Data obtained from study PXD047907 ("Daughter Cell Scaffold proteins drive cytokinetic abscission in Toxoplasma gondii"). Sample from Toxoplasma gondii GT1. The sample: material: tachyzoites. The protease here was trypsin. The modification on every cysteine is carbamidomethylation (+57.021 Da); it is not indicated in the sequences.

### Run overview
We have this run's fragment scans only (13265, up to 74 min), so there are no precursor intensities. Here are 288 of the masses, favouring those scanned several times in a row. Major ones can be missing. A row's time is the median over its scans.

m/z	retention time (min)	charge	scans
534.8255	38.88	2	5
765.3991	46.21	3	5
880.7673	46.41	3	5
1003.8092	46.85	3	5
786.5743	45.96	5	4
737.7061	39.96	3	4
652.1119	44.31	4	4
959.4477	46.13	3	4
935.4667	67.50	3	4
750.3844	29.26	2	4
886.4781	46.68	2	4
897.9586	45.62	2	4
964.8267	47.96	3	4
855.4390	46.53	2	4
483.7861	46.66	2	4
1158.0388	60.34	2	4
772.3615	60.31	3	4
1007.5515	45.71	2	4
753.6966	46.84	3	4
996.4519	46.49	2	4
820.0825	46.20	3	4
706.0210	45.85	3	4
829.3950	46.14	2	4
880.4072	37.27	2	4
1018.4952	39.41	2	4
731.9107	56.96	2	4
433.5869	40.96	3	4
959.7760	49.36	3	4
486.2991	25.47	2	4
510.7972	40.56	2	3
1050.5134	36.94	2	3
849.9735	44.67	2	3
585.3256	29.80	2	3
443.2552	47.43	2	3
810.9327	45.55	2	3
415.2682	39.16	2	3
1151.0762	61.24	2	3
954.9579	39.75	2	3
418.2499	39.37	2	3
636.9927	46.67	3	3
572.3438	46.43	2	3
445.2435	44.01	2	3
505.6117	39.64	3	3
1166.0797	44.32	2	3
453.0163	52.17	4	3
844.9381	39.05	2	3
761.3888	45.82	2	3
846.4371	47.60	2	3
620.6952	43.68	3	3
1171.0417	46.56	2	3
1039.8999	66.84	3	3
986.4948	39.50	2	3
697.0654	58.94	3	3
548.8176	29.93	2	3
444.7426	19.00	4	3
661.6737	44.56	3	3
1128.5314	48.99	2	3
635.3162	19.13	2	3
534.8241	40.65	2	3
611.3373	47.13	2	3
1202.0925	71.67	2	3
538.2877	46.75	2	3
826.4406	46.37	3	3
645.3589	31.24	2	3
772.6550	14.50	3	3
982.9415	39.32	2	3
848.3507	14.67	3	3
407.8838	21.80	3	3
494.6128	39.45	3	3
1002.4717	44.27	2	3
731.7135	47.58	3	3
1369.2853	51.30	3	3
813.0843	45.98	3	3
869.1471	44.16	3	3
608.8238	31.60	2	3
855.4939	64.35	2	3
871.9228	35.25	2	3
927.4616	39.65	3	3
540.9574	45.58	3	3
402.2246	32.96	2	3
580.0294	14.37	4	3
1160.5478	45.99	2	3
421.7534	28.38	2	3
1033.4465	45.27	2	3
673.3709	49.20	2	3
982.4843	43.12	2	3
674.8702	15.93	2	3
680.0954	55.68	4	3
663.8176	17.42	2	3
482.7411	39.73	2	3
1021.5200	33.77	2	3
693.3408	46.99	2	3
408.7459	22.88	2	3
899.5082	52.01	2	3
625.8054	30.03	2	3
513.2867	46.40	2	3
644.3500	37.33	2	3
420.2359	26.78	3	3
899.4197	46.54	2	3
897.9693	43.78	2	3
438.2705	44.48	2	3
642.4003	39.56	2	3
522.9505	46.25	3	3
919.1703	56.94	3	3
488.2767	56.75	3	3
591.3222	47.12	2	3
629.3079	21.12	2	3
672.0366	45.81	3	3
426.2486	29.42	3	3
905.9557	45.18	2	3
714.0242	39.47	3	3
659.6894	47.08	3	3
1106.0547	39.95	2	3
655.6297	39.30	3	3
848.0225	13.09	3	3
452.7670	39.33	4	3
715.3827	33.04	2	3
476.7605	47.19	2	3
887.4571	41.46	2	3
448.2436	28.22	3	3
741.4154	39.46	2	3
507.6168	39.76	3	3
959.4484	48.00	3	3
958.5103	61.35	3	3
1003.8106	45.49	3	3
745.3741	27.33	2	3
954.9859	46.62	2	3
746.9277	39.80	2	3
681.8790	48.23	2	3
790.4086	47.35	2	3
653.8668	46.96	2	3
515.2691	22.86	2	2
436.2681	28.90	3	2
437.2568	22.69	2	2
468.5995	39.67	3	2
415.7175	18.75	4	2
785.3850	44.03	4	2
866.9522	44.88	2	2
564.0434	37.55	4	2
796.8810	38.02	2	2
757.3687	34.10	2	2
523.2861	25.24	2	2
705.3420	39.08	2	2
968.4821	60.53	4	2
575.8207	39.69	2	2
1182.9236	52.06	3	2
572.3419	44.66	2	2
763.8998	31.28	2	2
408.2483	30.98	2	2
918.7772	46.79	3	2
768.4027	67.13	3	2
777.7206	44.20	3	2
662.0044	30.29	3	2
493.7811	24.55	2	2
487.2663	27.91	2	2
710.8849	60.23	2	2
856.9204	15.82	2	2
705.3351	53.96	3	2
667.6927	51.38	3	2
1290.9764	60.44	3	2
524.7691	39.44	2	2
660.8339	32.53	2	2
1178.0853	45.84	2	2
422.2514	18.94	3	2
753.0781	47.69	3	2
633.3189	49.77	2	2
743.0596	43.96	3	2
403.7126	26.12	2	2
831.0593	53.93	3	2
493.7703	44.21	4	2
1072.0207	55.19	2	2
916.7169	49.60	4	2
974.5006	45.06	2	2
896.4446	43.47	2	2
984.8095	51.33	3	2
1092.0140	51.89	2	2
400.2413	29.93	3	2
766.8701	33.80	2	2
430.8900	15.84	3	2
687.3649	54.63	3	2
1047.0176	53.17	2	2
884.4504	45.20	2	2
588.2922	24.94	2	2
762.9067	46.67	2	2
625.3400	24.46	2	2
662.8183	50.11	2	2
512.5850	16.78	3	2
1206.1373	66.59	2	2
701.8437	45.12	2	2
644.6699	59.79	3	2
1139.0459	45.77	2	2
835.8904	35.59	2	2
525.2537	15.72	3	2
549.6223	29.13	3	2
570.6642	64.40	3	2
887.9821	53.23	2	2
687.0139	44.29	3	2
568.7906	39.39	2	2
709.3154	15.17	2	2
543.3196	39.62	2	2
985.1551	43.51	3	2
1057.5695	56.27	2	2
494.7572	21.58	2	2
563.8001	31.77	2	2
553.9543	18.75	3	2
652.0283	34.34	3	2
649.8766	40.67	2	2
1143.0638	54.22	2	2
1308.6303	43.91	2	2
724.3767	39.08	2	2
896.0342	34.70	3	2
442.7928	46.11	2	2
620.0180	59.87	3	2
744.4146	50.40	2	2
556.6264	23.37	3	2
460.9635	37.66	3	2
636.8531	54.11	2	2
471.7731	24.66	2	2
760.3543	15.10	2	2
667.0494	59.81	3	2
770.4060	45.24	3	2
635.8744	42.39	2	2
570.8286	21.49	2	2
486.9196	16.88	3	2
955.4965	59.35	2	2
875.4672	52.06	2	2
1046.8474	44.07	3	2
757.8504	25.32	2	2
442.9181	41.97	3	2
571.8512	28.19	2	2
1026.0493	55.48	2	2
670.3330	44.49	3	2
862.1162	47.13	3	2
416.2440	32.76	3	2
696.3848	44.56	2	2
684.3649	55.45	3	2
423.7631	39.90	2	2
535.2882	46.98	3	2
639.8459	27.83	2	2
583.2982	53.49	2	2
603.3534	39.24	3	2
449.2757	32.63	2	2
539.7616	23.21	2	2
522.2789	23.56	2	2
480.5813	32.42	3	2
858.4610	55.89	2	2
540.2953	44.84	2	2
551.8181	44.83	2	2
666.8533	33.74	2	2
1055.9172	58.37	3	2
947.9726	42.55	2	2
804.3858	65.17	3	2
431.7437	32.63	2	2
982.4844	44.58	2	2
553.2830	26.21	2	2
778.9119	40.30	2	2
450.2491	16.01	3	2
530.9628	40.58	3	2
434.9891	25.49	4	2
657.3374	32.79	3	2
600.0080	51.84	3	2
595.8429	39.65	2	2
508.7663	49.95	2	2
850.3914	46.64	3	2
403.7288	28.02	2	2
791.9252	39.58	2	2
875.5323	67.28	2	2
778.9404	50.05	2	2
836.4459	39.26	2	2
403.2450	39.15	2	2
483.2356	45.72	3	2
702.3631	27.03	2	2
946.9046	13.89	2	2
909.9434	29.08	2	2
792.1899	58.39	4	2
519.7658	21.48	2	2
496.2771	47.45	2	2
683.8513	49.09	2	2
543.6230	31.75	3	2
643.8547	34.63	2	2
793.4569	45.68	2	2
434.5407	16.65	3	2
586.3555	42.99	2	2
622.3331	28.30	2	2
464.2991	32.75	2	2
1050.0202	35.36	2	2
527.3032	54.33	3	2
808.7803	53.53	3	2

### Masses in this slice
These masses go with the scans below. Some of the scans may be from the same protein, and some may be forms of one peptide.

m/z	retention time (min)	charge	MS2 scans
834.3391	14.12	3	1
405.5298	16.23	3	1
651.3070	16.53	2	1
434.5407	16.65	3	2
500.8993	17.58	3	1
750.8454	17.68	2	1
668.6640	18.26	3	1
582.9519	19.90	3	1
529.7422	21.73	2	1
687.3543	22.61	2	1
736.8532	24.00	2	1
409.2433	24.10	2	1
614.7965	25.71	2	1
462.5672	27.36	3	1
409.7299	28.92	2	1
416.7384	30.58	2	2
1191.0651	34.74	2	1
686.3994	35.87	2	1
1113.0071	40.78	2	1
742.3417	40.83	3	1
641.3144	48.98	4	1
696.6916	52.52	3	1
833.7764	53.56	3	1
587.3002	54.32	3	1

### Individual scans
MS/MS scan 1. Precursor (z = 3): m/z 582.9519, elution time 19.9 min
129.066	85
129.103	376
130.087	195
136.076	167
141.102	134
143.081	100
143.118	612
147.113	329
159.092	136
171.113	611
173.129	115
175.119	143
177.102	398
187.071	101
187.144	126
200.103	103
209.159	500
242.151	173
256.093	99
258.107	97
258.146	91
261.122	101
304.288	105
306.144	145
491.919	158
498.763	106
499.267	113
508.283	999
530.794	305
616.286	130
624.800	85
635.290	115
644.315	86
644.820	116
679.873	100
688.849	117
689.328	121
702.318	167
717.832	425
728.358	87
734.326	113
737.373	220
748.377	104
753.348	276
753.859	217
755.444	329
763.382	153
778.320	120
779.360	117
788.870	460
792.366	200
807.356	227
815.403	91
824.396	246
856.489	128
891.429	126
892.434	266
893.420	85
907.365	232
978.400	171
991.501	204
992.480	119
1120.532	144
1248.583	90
Matches:
#1 VAAAGEQEVEKTEEEK (99%)
Marked peaks:
* 147.113 = y1
* 635.290 = y5
* 763.382 = y6
* 892.434 = y7
* 991.501 = y8
* 1120.532 = y9
* 1248.583 = y10
* 624.800 = y10^2
* 689.328 = y11^2
* 717.832 = y12^2
* 753.348 = y13^2
* 788.870 = y14^2
* 824.396 = y15^2
* 171.113 = b2
* 242.151 = b3
* 129.103 = y1-18
* 130.087 = y1-17
* 258.146 = y2-18
* 616.286 = y10-17^2
* 792.366 = b15-17^2
* 143.118 = a2
* 200.103 = internal AAG
* 258.107 = internal AGE

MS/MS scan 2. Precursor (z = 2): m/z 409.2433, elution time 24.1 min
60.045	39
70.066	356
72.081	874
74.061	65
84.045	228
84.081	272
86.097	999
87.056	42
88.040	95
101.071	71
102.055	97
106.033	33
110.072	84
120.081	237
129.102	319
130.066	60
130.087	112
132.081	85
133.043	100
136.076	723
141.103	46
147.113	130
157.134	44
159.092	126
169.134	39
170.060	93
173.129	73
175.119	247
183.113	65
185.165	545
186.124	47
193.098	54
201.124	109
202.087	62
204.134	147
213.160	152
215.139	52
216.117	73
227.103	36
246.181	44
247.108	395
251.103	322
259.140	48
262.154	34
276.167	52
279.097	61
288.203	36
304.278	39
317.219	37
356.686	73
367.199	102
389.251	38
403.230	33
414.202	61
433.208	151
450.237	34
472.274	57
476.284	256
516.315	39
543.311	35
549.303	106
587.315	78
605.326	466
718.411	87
Matches:
#1 VLESLTR (70%)
#2 VIESITR (25%)
Mass alone cannot separate the I and L versions.
Marked peaks for the leading candidate:
* 175.119 = y1
* 276.167 = y2
* 389.251 = y3
* 476.284 = y4
* 605.326 = y5
* 718.411 = y6
* 213.160 = b2
* 259.140 = y2-17
* 587.315 = y5-18
* 185.165 = a2
* 60.045 = imm S
* 72.081 = imm V
* 74.061 = imm T
* 84.045 = imm E-18
* 86.097 = imm L/I
* 102.055 = imm E

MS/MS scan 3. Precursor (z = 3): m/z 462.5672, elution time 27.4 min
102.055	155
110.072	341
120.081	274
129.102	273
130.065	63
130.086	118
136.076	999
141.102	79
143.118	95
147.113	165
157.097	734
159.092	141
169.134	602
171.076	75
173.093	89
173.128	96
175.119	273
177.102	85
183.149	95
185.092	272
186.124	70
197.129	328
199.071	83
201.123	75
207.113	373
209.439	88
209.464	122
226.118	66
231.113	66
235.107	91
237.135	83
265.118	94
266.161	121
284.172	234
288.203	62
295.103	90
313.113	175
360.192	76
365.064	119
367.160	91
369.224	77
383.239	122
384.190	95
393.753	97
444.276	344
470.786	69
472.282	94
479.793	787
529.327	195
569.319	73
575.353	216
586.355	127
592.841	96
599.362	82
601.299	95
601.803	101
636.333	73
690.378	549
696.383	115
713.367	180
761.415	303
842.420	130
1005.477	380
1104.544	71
Matches:
#1 SPPVYEGSWVHK (99%)
Marked peaks:
* 147.113 = y1
* 284.172 = y2
* 383.239 = y3
* 569.319 = y4
* 713.367 = y6
* 842.420 = y7
* 1005.477 = y8
* 1104.544 = y9
* 601.299 = y10^2
* 185.092 = b2
* 129.102 = y1-18
* 130.086 = y1-17
* 266.161 = y2-18
* 157.097 = a2
* 360.192 = internal PVY
* 102.055 = imm E
* 110.072 = imm H
* 136.076 = imm Y
* 159.092 = imm W
* 601.803 = y10^2 13C

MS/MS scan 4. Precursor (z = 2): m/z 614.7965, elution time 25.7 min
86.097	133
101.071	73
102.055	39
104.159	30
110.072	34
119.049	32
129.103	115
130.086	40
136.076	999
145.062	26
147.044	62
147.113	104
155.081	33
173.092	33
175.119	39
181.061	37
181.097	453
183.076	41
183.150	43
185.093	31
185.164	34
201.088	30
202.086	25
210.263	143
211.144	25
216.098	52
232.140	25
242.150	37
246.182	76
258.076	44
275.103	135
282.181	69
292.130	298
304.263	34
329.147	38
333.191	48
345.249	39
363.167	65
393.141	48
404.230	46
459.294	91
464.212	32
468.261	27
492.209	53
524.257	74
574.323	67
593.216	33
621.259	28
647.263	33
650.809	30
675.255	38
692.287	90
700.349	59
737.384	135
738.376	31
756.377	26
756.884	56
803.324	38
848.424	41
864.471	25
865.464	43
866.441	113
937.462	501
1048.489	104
Matches:
#1 YQAEYDNVVK (99%)
Marked peaks:
* 147.113 = y1
* 246.182 = y2
* 345.249 = y3
* 459.294 = y4
* 574.323 = y5
* 737.384 = y6
* 937.462 = y8
* 292.130 = b2
* 363.167 = b3
* 492.209 = b4
* 129.103 = y1-18
* 130.086 = y1-17
* 848.424 = y7-18
* 1048.489 = y9-17
* 524.257 = y9-18^2
* 275.103 = b2-17
* 464.212 = a4
* 173.092 = internal AE-28
* 183.076 = internal AE-18
* 201.088 = internal AE
* 329.147 = internal QAE
* 393.141 = internal YDN
* 101.071 = imm Q
* 102.055 = imm E
* 136.076 = imm Y

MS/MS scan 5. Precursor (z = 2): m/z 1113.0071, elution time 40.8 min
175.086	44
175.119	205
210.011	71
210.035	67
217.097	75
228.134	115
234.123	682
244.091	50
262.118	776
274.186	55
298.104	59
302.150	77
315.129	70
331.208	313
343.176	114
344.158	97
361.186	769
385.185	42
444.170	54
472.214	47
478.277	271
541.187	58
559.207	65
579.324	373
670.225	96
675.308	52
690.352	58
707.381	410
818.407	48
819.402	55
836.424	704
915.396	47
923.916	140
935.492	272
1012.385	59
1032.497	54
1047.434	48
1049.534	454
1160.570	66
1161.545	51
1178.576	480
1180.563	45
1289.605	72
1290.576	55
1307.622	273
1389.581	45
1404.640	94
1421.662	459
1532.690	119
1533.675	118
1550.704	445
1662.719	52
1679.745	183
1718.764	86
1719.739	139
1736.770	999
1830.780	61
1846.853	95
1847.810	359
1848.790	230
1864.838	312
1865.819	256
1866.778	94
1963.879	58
Matches:
#1 NFVQGEENEENVEQTFGVR (99%)
Marked peaks:
* 175.119 = y1
* 274.186 = y2
* 331.208 = y3
* 478.277 = y4
* 579.324 = y5
* 707.381 = y6
* 836.424 = y7
* 935.492 = y8
* 1049.534 = y9
* 1178.576 = y10
* 1307.622 = y11
* 1421.662 = y12
* 1550.704 = y13
* 1679.745 = y14
* 1736.770 = y15
* 1864.838 = y16
* 1963.879 = y17
* 262.118 = b2
* 361.186 = b3
* 675.308 = b6
* 1047.434 = b9
* 1389.581 = b12
* 690.352 = y6-17
* 818.407 = y7-18
* 819.402 = y7-17
* 1160.570 = y10-18
* 1161.545 = y10-17
* 1289.605 = y11-18
* 1404.640 = y12-17
* 1532.690 = y13-18
* 1533.675 = y13-17
* 1662.719 = y14-17
* 1718.764 = y15-18
* 1719.739 = y15-17
* 1847.810 = y16-17
* 923.916 = y16-18^2
* 343.176 = b3-18
* 344.158 = b3-17
* 472.214 = b4-17
* 234.123 = a2
* 228.134 = internal VQ
* 244.091 = internal EN
* 315.129 = internal QGE
* 444.170 = internal QGEE

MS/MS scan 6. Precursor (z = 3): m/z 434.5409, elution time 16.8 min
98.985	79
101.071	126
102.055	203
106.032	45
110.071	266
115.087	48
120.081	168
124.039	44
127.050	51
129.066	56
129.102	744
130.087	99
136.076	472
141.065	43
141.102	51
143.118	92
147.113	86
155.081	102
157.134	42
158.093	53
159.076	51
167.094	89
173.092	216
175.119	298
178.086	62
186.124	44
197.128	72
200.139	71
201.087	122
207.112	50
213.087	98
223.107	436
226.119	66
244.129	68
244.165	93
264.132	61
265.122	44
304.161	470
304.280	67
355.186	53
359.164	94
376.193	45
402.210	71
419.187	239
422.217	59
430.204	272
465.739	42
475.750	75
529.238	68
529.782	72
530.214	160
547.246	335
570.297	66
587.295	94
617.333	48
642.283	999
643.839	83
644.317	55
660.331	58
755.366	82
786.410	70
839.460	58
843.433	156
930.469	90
Matches:
#1 SRDAPDIQDER (99%)
Marked peaks:
* 175.119 = y1
* 304.161 = y2
* 419.187 = y3
* 547.246 = y4
* 660.331 = y5
* 359.164 = b3
* 430.204 = b4
* 264.132 = b5^2
* 642.283 = b6
* 755.366 = b7
* 158.093 = y1-17
* 529.238 = y4-18
* 530.214 = y4-17
* 265.122 = y4-18^2
* 402.210 = a4
* 101.071 = imm Q
* 102.055 = imm E

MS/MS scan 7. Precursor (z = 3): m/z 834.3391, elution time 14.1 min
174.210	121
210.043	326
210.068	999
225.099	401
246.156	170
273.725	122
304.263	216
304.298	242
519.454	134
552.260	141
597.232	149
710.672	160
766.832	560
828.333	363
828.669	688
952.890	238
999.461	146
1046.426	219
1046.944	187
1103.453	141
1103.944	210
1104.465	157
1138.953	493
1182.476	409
Matches:
#1 HSADADEQDGEQDEEERGQEAR (90%)
Marked peaks:
* 246.156 = y2
* 552.260 = y9^2
* 766.832 = y13^2
* 952.890 = y16^2
* 1103.453 = y19^2
* 1138.953 = y20^2
* 1182.476 = y21^2
* 225.099 = b2
* 597.232 = b6
* 828.333 = precursor-18^3
* 828.669 = precursor-17^3

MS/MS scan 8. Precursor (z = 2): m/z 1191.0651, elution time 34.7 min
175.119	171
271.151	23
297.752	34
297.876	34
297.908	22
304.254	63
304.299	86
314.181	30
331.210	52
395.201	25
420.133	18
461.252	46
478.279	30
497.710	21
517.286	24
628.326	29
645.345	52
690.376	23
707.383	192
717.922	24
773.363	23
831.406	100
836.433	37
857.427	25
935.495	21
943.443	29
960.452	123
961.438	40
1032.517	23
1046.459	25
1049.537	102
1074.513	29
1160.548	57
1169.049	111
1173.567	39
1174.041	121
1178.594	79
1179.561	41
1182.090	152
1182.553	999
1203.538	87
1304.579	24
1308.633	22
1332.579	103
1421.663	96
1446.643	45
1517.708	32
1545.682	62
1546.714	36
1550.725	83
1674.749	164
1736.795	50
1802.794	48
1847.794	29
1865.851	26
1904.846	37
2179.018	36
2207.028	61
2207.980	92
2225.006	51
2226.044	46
Relative to scan 5, the neutral mass is about 156.12 Da heavier. Recurring here: that scan's y6, y7, y8, y9, y10, y12, y13 and y15. Moved by the same mass: that scan's b6 to 831.406 (b7 here), b9 to 1203.538 (b10 here), b12 to 1545.682 (b13 here).
Matches:
#1 RNFVQGEENEENVEQTFGVR (99%)
Marked peaks:
* 175.119 = y1
* 331.210 = y3
* 478.279 = y4
* 707.383 = y6
* 836.433 = y7
* 935.495 = y8
* 1049.537 = y9
* 1178.594 = y10
* 1421.663 = y12
* 1550.725 = y13
* 1736.795 = y15
* 2225.006 = y19
* 271.151 = b2
* 517.286 = b4
* 645.345 = b5
* 831.406 = b7
* 960.452 = b8
* 1074.513 = b9
* 1203.538 = b10
* 1332.579 = b11
* 1446.643 = b12
* 1545.682 = b13
* 773.363 = b13^2
* 1674.749 = b14
* 1802.794 = b15
* 2207.028 = b19
* 314.181 = y3-17
* 461.252 = y4-17
* 1032.517 = y9-17
* 1847.794 = y16-17
* 2207.980 = y19-17
* 628.326 = b5-17
* 943.443 = b8-17
* 1304.579 = a11
* 1517.708 = a13
* 2179.018 = a19
* 1182.553 = precursor-17^2

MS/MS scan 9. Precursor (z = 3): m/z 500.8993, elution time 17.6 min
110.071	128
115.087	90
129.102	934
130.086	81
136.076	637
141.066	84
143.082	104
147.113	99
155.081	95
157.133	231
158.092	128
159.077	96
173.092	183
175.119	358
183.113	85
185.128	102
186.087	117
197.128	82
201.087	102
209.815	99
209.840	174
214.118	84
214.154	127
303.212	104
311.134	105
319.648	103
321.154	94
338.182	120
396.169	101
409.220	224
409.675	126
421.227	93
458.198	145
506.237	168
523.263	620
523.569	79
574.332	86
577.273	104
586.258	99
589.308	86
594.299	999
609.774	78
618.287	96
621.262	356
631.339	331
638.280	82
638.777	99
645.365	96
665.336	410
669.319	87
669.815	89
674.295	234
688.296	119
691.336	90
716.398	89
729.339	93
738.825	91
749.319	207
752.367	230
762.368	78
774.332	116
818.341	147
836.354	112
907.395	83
Matches:
#1 YGREDQSAANAYR (99%)
Marked peaks:
* 175.119 = y1
* 338.182 = y2
* 409.220 = y3
* 523.263 = y4
* 594.299 = y5
* 665.336 = y6
* 752.367 = y7
* 669.319 = y12^2
* 506.237 = b4
* 621.262 = b5
* 311.134 = b5^2
* 749.319 = b6
* 836.354 = b7
* 907.395 = b8
* 158.092 = y1-17
* 321.154 = y2-17
* 577.273 = y5-17
* 818.341 = b7-18
* 409.675 = b7-18^2
* 115.087 = internal AA-28
* 141.066 = internal SA-18
* 143.082 = internal AA
* 159.077 = internal SA
* 186.087 = internal AN
* 458.198 = internal GRED
* 136.076 = imm Y
* 669.815 = y12^2 13C

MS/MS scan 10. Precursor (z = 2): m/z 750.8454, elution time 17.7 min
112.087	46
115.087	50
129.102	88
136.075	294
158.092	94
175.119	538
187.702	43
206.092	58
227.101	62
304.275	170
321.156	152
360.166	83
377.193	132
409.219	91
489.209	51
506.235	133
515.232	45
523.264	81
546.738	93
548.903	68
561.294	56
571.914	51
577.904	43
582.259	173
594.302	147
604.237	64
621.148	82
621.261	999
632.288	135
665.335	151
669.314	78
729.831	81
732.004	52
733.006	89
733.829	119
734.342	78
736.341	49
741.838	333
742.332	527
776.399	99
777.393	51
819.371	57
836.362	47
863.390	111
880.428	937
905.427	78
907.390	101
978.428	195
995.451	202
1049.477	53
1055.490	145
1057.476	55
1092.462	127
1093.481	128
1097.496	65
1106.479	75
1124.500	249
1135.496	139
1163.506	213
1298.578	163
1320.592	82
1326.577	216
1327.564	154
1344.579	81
Same neutral mass as scan 9, at another charge and at about the same time. Recurring here: scan 9's b7, b8, y1, y3, y4, y5, y6 and y12^2.
Matches:
#1 YGREDQSAANAYR (99%)
Marked peaks:
* 175.119 = y1
* 409.219 = y3
* 523.264 = y4
* 594.302 = y5
* 665.335 = y6
* 880.428 = y8
* 995.451 = y9
* 1124.500 = y10
* 669.314 = y12^2
* 377.193 = b3
* 506.235 = b4
* 621.261 = b5
* 836.362 = b7
* 907.390 = b8
* 978.428 = b9
* 1092.462 = b10
* 546.738 = b10^2
* 1163.506 = b11
* 582.259 = b11^2
* 1326.577 = b12
* 158.092 = y1-17
* 321.156 = y2-17
* 863.390 = y8-17
* 1106.479 = y10-18
* 632.288 = y11-17^2
* 1320.592 = y12-17
* 360.166 = b3-17
* 489.209 = b4-17
* 604.237 = b5-17
* 1298.578 = a12
* 741.838 = precursor-18^2
* 742.332 = precursor-17^2
* 112.087 = imm R-17
* 136.075 = imm Y

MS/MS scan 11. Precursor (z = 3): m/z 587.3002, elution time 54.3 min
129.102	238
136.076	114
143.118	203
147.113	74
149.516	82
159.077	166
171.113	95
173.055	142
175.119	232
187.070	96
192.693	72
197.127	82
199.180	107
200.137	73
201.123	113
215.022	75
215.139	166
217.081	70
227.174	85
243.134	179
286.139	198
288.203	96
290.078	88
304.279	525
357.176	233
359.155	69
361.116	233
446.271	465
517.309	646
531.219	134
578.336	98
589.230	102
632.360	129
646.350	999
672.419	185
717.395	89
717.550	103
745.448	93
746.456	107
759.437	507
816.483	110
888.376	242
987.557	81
Matches:
#1 AVCEALDELLEASALR (99%)
Marked peaks:
* 175.119 = y1
* 288.203 = y2
* 446.271 = y4
* 517.309 = y5
* 646.350 = y6
* 759.437 = y7
* 171.113 = b2
* 531.219 = b5
* 888.376 = b8
* 143.118 = a2
* 159.077 = internal AS
* 199.180 = internal LL-28
* 215.139 = internal EL-28
* 227.174 = internal LL
* 243.134 = internal EL
* 290.078 = internal CE
* 359.155 = internal EASA
* 361.116 = internal CEA

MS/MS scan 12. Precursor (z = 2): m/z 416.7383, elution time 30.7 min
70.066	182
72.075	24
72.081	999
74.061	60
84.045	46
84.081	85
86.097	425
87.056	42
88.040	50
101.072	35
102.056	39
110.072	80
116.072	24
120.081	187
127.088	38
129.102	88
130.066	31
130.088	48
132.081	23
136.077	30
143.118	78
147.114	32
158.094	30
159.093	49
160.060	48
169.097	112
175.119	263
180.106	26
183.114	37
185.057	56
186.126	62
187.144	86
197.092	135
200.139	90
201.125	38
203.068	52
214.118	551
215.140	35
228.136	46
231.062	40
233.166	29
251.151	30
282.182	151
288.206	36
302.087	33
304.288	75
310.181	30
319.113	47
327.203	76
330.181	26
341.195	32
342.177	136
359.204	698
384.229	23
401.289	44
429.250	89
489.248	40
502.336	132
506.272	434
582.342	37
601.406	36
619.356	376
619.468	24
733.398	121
Matches:
#1 VNLFPSR (99%)
Marked peaks:
* 175.119 = y1
* 359.204 = y3
* 506.272 = y4
* 619.356 = y5
* 310.181 = y5^2
* 733.398 = y6
* 214.118 = b2
* 327.203 = b3
* 158.094 = y1-17
* 341.195 = y3-18
* 342.177 = y3-17
* 489.248 = y4-17
* 197.092 = b2-17
* 186.126 = a2
* 200.139 = internal NL-28
* 228.136 = internal NL
* 70.066 = imm P
* 72.081 = imm V
* 86.097 = imm L/I
* 87.056 = imm N
* 120.081 = imm F

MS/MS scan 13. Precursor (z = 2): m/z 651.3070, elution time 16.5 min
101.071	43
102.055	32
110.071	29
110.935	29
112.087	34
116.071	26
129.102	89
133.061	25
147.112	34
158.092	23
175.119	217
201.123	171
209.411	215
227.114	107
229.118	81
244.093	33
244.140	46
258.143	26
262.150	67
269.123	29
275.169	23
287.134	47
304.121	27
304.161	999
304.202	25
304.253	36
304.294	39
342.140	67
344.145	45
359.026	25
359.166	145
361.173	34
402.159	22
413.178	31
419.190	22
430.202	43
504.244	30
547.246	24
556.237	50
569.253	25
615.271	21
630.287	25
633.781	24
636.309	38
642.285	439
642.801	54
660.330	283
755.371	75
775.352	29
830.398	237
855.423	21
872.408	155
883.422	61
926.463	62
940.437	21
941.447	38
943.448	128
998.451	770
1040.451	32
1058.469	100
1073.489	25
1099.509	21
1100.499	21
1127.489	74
The same neutral mass as scan 6, at another charge and at about the same time. Recurring here: scan 6's b4, b6, b7, y1, y2, y3, y4 and y5.
Matches:
#1 SRDAPDIQDER (99%)
Marked peaks:
* 175.119 = y1
* 304.161 = y2
* 419.190 = y3
* 547.246 = y4
* 660.330 = y5
* 775.352 = y6
* 872.408 = y7
* 943.448 = y8
* 1058.469 = y9
* 244.140 = b2
* 359.166 = b3
* 430.202 = b4
* 642.285 = b6
* 755.371 = b7
* 883.422 = b8
* 998.451 = b9
* 1127.489 = b10
* 158.092 = y1-17
* 287.134 = y2-17
* 402.159 = y3-17
* 1040.451 = y9-18
* 227.114 = b2-17
* 342.140 = b3-17
* 413.178 = b4-17
* 642.801 = precursor-17^2
* 201.123 = internal DI-28
* 229.118 = internal DI
* 244.093 = internal QD
* 569.253 = internal PDIQD
* 101.071 = imm Q
* 102.055 = imm E
* 112.087 = imm R-17

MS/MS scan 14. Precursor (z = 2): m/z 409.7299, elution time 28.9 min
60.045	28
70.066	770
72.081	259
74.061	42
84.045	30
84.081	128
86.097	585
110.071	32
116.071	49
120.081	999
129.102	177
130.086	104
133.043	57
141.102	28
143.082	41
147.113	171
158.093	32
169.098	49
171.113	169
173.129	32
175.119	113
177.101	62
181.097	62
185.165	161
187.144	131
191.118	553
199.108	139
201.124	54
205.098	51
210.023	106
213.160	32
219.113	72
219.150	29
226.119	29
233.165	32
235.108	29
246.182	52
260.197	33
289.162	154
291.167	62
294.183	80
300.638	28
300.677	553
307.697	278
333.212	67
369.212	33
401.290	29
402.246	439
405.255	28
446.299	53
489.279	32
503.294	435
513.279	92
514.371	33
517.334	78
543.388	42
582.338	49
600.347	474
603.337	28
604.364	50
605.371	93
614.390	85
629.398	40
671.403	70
Matches:
#1 AFPTLGGR (99%)
Marked peaks:
* 175.119 = y1
* 289.162 = y3
* 402.246 = y4
* 503.294 = y5
* 600.347 = y6
* 300.677 = y6^2
* 219.113 = b2
* 158.093 = y1-17
* 582.338 = y6-18
* 191.118 = a2
* 171.113 = internal LG
* 181.097 = internal PT-18
* 199.108 = internal PT
* 369.212 = internal PTLG
* 70.066 = imm P
* 74.061 = imm T
* 86.097 = imm L/I
* 120.081 = imm F

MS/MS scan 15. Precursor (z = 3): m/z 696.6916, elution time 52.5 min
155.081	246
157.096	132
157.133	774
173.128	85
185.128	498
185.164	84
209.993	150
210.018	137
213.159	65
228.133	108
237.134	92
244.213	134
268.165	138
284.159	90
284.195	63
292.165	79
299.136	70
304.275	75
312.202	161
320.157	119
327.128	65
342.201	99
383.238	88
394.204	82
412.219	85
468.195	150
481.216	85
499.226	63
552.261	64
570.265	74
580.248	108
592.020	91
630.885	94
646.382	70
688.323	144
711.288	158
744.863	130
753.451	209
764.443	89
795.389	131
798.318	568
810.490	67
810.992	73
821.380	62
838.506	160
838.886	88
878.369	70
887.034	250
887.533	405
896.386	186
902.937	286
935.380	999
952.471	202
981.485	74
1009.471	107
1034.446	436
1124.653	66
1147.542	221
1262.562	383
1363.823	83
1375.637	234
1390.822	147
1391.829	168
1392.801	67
Matches:
#1 AIVGASTLLDLVHSMSCTGR (99%)
Marked peaks:
* 580.248 = y5
* 711.288 = y6
* 798.318 = y7
* 935.380 = y8
* 468.195 = y8^2
* 1034.446 = y9
* 1147.542 = y10
* 1262.562 = y11
* 1375.637 = y12
* 688.323 = y12^2
* 744.863 = y13^2
* 795.389 = y14^2
* 902.937 = y17^2
* 952.471 = y18^2
* 185.128 = b2
* 284.195 = b3
* 157.133 = a2
* 157.096 = internal VG
* 185.164 = internal IV-28
* 213.159 = internal IV
* 228.133 = internal VGA
* 237.134 = internal VH
* 342.201 = internal LLD

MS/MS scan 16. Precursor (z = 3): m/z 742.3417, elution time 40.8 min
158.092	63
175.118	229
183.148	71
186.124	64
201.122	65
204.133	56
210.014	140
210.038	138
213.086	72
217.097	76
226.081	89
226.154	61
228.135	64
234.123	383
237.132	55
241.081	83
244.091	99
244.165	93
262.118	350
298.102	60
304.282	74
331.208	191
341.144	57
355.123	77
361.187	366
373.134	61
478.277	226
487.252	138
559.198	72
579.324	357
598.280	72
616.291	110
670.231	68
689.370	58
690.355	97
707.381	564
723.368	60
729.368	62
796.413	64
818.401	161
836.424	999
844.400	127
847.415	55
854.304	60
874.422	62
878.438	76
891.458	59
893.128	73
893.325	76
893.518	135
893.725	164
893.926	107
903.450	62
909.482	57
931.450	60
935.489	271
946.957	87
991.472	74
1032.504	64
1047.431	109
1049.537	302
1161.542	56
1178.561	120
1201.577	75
The same neutral mass as scan 5, in a different charge state and at about the same time. The peaks in common include scan 5's y1, y3, y4, y5, y6, y7, y8 and y9.
Matches:
#1 NFVQGEENEENVEQTFGVR (99%)
Marked peaks:
* 175.118 = y1
* 331.208 = y3
* 478.277 = y4
* 579.324 = y5
* 707.381 = y6
* 836.424 = y7
* 935.489 = y8
* 1049.537 = y9
* 262.118 = b2
* 361.187 = b3
* 1047.431 = b9
* 158.092 = y1-17
* 689.370 = y6-18
* 690.355 = y6-17
* 1032.504 = y9-17
* 1161.542 = y10-17
* 234.123 = a2
* 226.081 = internal EN-18
* 228.135 = internal VQ
* 244.091 = internal EN
* 355.123 = internal EEN-18
* 373.134 = internal EEN

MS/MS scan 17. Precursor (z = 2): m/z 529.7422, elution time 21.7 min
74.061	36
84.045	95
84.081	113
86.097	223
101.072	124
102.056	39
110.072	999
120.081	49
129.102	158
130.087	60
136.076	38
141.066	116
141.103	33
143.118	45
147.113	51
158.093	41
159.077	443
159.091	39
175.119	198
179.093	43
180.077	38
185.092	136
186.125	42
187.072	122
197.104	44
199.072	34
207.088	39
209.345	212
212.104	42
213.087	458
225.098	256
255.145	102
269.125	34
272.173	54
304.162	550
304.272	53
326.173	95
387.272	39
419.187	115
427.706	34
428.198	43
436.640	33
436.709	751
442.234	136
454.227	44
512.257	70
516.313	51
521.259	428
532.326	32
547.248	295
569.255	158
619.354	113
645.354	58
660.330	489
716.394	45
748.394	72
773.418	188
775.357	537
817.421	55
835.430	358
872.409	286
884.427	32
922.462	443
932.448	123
Compared with scan 13, this peptide measures about 243.13 Da lighter. Shared peaks include that scan's y1, y2, y3, y4, y5, y6 and y7. Moved by the same mass: that scan's b4 to 187.072 (b2 here).
Matches:
#1 DAPDIQDER (99%)
Marked peaks:
* 175.119 = y1
* 304.162 = y2
* 419.187 = y3
* 547.248 = y4
* 660.330 = y5
* 775.357 = y6
* 872.409 = y7
* 436.709 = y7^2
* 187.072 = b2
* 158.093 = y1-17
* 427.706 = y7-18^2
* 428.198 = y7-17^2
* 159.077 = a2
* 185.092 = internal PD-28
* 213.087 = internal PD
* 326.173 = internal PDI
* 454.227 = internal PDIQ
* 569.255 = internal PDIQD
* 84.045 = imm E-18
* 86.097 = imm L/I
* 101.072 = imm Q
* 102.056 = imm E
Another precursor seems to contribute: HSSESLFPR, 2+, precursor 530.27. Ions: b2 225.098, y2 272.173, y4 532.326, y5 619.354, y6 748.394, y7 835.430, y8 922.462

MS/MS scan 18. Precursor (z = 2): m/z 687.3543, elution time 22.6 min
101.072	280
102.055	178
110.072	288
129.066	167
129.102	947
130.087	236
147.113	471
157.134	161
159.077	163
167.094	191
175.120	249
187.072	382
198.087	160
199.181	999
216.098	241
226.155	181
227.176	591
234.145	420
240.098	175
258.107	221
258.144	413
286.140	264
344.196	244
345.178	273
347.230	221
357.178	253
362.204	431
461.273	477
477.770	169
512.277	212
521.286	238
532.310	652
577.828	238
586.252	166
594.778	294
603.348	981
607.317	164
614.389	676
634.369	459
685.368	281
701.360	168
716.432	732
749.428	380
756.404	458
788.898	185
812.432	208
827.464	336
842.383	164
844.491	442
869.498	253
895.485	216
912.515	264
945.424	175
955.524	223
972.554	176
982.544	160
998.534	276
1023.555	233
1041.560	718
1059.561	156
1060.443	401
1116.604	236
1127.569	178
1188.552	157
Matches:
#1 ADAGSQQLAAVQSK (99%)
Marked peaks:
* 147.113 = y1
* 234.145 = y2
* 362.204 = y3
* 461.273 = y4
* 532.310 = y5
* 603.348 = y6
* 716.432 = y7
* 844.491 = y8
* 972.554 = y9
* 1116.604 = y11
* 187.072 = b2
* 258.107 = b3
* 129.102 = y1-18
* 130.087 = y1-17
* 344.196 = y3-18
* 345.178 = y3-17
* 827.464 = y8-17
* 955.524 = y9-17
* 477.770 = y9-18^2
* 521.286 = y10-18^2
* 240.098 = b3-18
* 159.077 = a2
* 129.066 = internal AG
* 198.087 = internal SQ-18
* 216.098 = internal SQ
* 101.072 = imm Q

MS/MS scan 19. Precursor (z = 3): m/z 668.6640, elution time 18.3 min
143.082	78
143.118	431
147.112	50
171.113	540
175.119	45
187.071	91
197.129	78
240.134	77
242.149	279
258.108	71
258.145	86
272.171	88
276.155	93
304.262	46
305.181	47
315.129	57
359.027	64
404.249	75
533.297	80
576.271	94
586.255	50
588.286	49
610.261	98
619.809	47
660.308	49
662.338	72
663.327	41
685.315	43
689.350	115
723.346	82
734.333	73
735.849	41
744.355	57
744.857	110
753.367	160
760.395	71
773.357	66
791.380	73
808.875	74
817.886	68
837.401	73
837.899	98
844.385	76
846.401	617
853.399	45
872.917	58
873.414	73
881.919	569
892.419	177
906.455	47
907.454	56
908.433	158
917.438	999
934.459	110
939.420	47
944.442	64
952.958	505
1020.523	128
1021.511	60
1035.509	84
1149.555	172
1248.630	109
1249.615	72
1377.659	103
Against scan 1, this peptide measures about 257.14 Da heavier. The peaks in common include scan 1's b2, b3 and y1. Moved by the same mass: scan 1's y5 to 892.419 (y7 here), y6 to 1020.523 (y8 here), y7 to 1149.555 (y9 here), y8 to 1248.630 (y10 here), y9 to 1377.659 (y11 here).
Matches:
#1 VAAAGEQEVEKTEEEKEK (99%)
Marked peaks:
* 147.112 = y1
* 276.155 = y2
* 404.249 = y3
* 533.297 = y4
* 662.338 = y5
* 791.380 = y6
* 892.419 = y7
* 1020.523 = y8
* 1149.555 = y9
* 1248.630 = y10
* 1377.659 = y11
* 689.350 = y11^2
* 753.367 = y12^2
* 817.886 = y13^2
* 846.401 = y14^2
* 881.919 = y15^2
* 588.286 = y15^3
* 917.438 = y16^2
* 952.958 = y17^2
* 171.113 = b2
* 242.149 = b3
* 258.145 = y2-18
* 773.357 = y6-18
* 744.355 = y12-18^2
* 744.857 = y12-17^2
* 808.875 = y13-18^2
* 837.899 = y14-17^2
* 872.917 = y15-18^2
* 873.414 = y15-17^2
* 908.433 = y16-18^2
* 944.442 = y17-17^2
* 837.401 = b9-18
* 143.118 = a2
* 143.082 = internal AA
* 187.071 = internal GE
* 258.108 = internal EQ
* 315.129 = internal GEQ

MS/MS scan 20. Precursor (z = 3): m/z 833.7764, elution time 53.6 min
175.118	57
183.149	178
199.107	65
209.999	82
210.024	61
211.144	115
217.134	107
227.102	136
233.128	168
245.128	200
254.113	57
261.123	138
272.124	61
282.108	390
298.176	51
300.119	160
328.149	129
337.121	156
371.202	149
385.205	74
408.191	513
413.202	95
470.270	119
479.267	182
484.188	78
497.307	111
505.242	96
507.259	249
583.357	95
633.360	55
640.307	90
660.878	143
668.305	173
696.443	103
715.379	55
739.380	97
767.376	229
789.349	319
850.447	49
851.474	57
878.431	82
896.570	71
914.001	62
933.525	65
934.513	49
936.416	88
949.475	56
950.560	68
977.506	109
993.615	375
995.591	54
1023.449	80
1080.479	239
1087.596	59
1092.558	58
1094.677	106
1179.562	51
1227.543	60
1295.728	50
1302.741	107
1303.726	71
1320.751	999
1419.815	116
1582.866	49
Matches:
#1 DSPLPYPFYVPETPSLLIVHSK (99%)
Marked peaks:
* 371.202 = y3
* 470.270 = y4
* 583.357 = y5
* 696.443 = y6
* 896.570 = y8
* 993.615 = y9
* 497.307 = y9^2
* 1094.677 = y10
* 1320.751 = y12
* 660.878 = y12^2
* 1419.815 = y13
* 1582.866 = y14
* 914.001 = y16^2
* 300.119 = b3
* 413.202 = b4
* 1179.562 = b10
* 1302.741 = y12-18
* 1303.726 = y12-17
* 282.108 = b3-18
* 272.124 = a3
* 385.205 = a4
* 183.149 = internal PL-28
* 199.107 = internal TP
* 211.144 = internal PL
* 217.134 = internal PF-28
* 227.102 = internal PE
* 233.128 = internal PY-28
* 245.128 = internal PF
* 261.123 = internal PY
* 298.176 = internal SPL
* 328.149 = internal PET
* 408.191 = internal YPF
* 505.242 = internal PYPF
* 507.259 = internal PFYV
* 668.305 = internal PYPFY
* 715.379 = internal PLPYPF
* 767.376 = internal PYPFYV

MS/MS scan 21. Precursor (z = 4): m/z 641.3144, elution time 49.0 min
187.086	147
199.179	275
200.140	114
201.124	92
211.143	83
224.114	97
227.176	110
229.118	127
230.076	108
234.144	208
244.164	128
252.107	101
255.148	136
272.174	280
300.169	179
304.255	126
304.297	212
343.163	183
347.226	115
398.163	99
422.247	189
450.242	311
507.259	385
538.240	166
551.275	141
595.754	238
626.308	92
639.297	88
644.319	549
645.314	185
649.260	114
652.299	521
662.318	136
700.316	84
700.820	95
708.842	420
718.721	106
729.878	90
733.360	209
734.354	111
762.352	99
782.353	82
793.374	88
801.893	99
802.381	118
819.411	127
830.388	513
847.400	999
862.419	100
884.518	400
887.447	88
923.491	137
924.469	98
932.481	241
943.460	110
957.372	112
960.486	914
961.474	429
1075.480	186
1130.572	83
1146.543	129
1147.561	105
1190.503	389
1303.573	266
Matches:
#1 VVNHPDANLWLLDNMWHCLSK (99%)
Marked peaks:
* 234.144 = y2
* 347.226 = y3
* 507.259 = y4
* 644.319 = y5
* 830.388 = y6
* 1075.480 = y8
* 538.240 = y8^2
* 1190.503 = y9
* 595.754 = y9^2
* 1303.573 = y10
* 652.299 = y10^2
* 708.842 = y11^2
* 801.893 = y12^2
* 450.242 = b4
* 662.318 = b6
* 733.360 = b7
* 847.400 = b8
* 960.486 = b9
* 626.308 = y5-18
* 700.316 = y11-17^2
* 793.374 = y12-17^2
* 943.460 = b9-17
* 422.247 = a4
* 819.411 = a8
* 199.179 = internal LL-28
* 201.124 = internal LS
* 224.114 = internal NH-28
* 227.176 = internal LL
* 229.118 = internal LD
* 230.076 = internal DN
* 252.107 = internal NH
* 272.174 = internal LW-28
* 300.169 = internal LW
* 398.163 = internal PDAN
* 700.820 = y11-17^2 13C

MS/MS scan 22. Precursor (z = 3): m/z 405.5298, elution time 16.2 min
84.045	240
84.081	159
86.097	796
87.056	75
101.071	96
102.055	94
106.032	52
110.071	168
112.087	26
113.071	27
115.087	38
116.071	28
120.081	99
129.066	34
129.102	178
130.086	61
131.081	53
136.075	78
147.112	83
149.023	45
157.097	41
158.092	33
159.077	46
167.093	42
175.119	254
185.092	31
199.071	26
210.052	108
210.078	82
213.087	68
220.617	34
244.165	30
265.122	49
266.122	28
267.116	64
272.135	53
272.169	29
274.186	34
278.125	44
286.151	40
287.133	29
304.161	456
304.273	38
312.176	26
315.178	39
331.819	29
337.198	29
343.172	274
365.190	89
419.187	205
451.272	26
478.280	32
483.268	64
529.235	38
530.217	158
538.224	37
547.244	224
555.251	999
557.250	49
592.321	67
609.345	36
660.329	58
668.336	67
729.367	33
Compared with scan 13, this peptide measures about 87.03 Da lighter. The peaks in common include scan 13's y1, y2, y3, y4 and y5. Shifted by that mass: that scan's b3 to 272.135 (b2 here), b4 to 343.172 (b3 here), b6 to 555.251 (b5 here), b7 to 668.336 (b6 here).
Matches:
#1 RDAPDIQDER (99%)
Marked peaks:
* 175.119 = y1
* 304.161 = y2
* 419.187 = y3
* 547.244 = y4
* 660.329 = y5
* 272.135 = b2
* 343.172 = b3
* 220.617 = b4^2
* 555.251 = b5
* 668.336 = b6
* 158.092 = y1-17
* 286.151 = y2-18
* 287.133 = y2-17
* 529.235 = y4-18
* 530.217 = y4-17
* 265.122 = y4-18^2
* 538.224 = b5-17
* 315.178 = a3
* 185.092 = internal PD-28
* 213.087 = internal PD
* 84.045 = imm E-18
* 86.097 = imm L/I
* 101.071 = imm Q
* 102.055 = imm E
* 112.087 = imm R-17

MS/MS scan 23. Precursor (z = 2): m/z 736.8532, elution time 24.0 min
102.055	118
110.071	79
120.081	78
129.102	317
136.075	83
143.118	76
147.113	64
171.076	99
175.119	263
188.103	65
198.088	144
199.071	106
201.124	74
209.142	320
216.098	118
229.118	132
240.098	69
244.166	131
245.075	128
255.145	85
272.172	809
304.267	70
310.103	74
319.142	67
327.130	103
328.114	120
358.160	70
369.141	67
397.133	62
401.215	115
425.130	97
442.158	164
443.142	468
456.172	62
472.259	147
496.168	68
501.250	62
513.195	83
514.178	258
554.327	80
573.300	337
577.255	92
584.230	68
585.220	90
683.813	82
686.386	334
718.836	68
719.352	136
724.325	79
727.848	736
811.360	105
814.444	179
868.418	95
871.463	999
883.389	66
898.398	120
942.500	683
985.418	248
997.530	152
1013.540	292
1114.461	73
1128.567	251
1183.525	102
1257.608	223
Matches:
#1 QSEDAAGQLTAEPR (99%)
Marked peaks:
* 175.119 = y1
* 272.172 = y2
* 401.215 = y3
* 573.300 = y5
* 686.386 = y6
* 814.444 = y7
* 871.463 = y8
* 942.500 = y9
* 1013.540 = y10
* 1128.567 = y11
* 1257.608 = y12
* 216.098 = b2
* 255.145 = y2-17
* 198.088 = b2-18
* 199.071 = b2-17
* 327.130 = b3-18
* 328.114 = b3-17
* 442.158 = b4-18
* 443.142 = b4-17
* 513.195 = b5-18
* 514.178 = b5-17
* 584.230 = b6-18
* 585.220 = b6-17
* 883.389 = b9-17
* 1183.525 = b12-18
* 188.103 = a2
* 727.848 = precursor-18^2
* 245.075 = internal ED
* 102.055 = imm E

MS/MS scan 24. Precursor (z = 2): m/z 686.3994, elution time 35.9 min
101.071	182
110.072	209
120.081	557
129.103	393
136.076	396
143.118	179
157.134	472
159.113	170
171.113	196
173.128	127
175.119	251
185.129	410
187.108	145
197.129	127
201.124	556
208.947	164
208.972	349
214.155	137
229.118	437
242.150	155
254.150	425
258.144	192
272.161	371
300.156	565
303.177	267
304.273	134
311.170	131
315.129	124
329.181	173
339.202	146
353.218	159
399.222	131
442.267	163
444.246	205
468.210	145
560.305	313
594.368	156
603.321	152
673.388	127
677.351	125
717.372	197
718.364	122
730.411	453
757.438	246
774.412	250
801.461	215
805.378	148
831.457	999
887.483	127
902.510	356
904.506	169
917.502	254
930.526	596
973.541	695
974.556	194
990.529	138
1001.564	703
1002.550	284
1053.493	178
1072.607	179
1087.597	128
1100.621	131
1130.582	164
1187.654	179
Matches:
#1 ALSVAVTGLGEQVK (99%)
Marked peaks:
* 560.305 = y5
* 673.388 = y6
* 730.411 = y7
* 831.457 = y8
* 930.526 = y9
* 1001.564 = y10
* 1187.654 = y12
* 185.129 = b2
* 272.161 = b3
* 442.267 = b5
* 129.103 = y1-18
* 254.150 = b3-18
* 353.218 = b4-18
* 157.134 = a2
* 258.144 = internal SVA
* 300.156 = internal LGE
* 315.129 = internal GEQ
* 329.181 = internal AVTG
* 101.071 = imm Q

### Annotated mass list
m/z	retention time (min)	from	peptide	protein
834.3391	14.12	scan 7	HSADADEQDGEQDEEERGQEAR	Putative activating signal cointegrator 1 complex subunit 3 (S7V095)
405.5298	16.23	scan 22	RDAPDIQDER	Hyaluronan/mRNA-binding protein domain-containing protein (A0A125YT80)
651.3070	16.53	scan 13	SRDAPDIQDER	Hyaluronan/mRNA-binding protein domain-containing protein (A0A125YT80)
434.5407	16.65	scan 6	SRDAPDIQDER	Hyaluronan/mRNA-binding protein domain-containing protein (A0A125YT80)
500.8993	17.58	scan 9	YGREDQSAANAYR	Hyaluronan/mRNA-binding protein domain-containing protein (A0A125YT80)
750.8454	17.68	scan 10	YGREDQSAANAYR	Hyaluronan/mRNA-binding protein domain-containing protein (A0A125YT80)
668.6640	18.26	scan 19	VAAAGEQEVEKTEEEKEK	Hyaluronan/mRNA-binding protein domain-containing protein (A0A125YT80)
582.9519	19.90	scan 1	VAAAGEQEVEKTEEEK	Hyaluronan/mRNA-binding protein domain-containing protein (A0A125YT80)
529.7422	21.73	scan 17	DAPDIQDER	Hyaluronan/mRNA-binding protein domain-containing protein (A0A125YT80)
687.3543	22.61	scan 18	ADAGSQQLAAVQSK	Uncharacterized protein (S7V3C7)
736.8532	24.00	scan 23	QSEDAAGQLTAEPR	Uncharacterized protein (S7V3C7)
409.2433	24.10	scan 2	VLESLTR (I or L uncertain)	Uncharacterized protein (S7V3C7)
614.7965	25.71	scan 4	YQAEYDNVVK	Phospholipase (S7UI80)
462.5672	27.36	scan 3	SPPVYEGSWVHK	Phospholipase (S7UI80)
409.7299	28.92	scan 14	AFPTLGGR	Hyaluronan/mRNA-binding protein domain-containing protein (A0A125YT80)
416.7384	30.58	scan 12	VNLFPSR	Hyaluronan/mRNA-binding protein domain-containing protein (A0A125YT80)
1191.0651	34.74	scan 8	RNFVQGEENEENVEQTFGVR	Hyaluronan/mRNA-binding protein domain-containing protein (A0A125YT80)
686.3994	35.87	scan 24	ALSVAVTGLGEQVK	Uncharacterized protein (S7V3C7)
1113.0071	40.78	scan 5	NFVQGEENEENVEQTFGVR	Hyaluronan/mRNA-binding protein domain-containing protein (A0A125YT80)
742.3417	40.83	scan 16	NFVQGEENEENVEQTFGVR	Hyaluronan/mRNA-binding protein domain-containing protein (A0A125YT80)
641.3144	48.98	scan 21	VVNHPDANLWLLDNMWHCLSK	Phospholipase (S7UI80)
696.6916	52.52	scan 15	AIVGASTLLDLVHSMSCTGR	Uncharacterized protein (S7V3C7)
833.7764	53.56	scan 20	DSPLPYPFYVPETPSLLIVHSK	Phospholipase (S7UI80)
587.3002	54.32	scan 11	AVCEALDELLEASALR	Putative activating signal cointegrator 1 complex subunit 3 (S7V095)

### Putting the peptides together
- Scans 1, 5, 6, 8, 9, 10, 12, 13, 14, 16, 17, 19 and 22: 10 peptides of Hyaluronan/mRNA-binding protein domain-containing protein (TGGT1_321680, A0A125YT80). These scans cover residues 89-101, 120-139, 191-208, 318-324 and 354-372 of its 372 residues.
- Scans 2, 15, 18, 23 and 24: 5 peptides of Uncharacterized protein (TGGT1_232150, S7V3C7). These scans cover residues 98-111, 220-233, 455-474, 784-790 and 884-897 of its 976 residues.
- Scans 3, 4, 20 and 21: 4 peptides of Phospholipase (TGGT1_306330, S7UI80). These scans cover residues 91-102, 303-324, 355-364 and 368-388 of its 582 residues.
- Scans 7 and 11: 2 peptides of Putative activating signal cointegrator 1 complex subunit 3 (TGGT1_249810, S7V095). These scans cover residues 2319-2334 and 2364-2385 of its 2791 residues.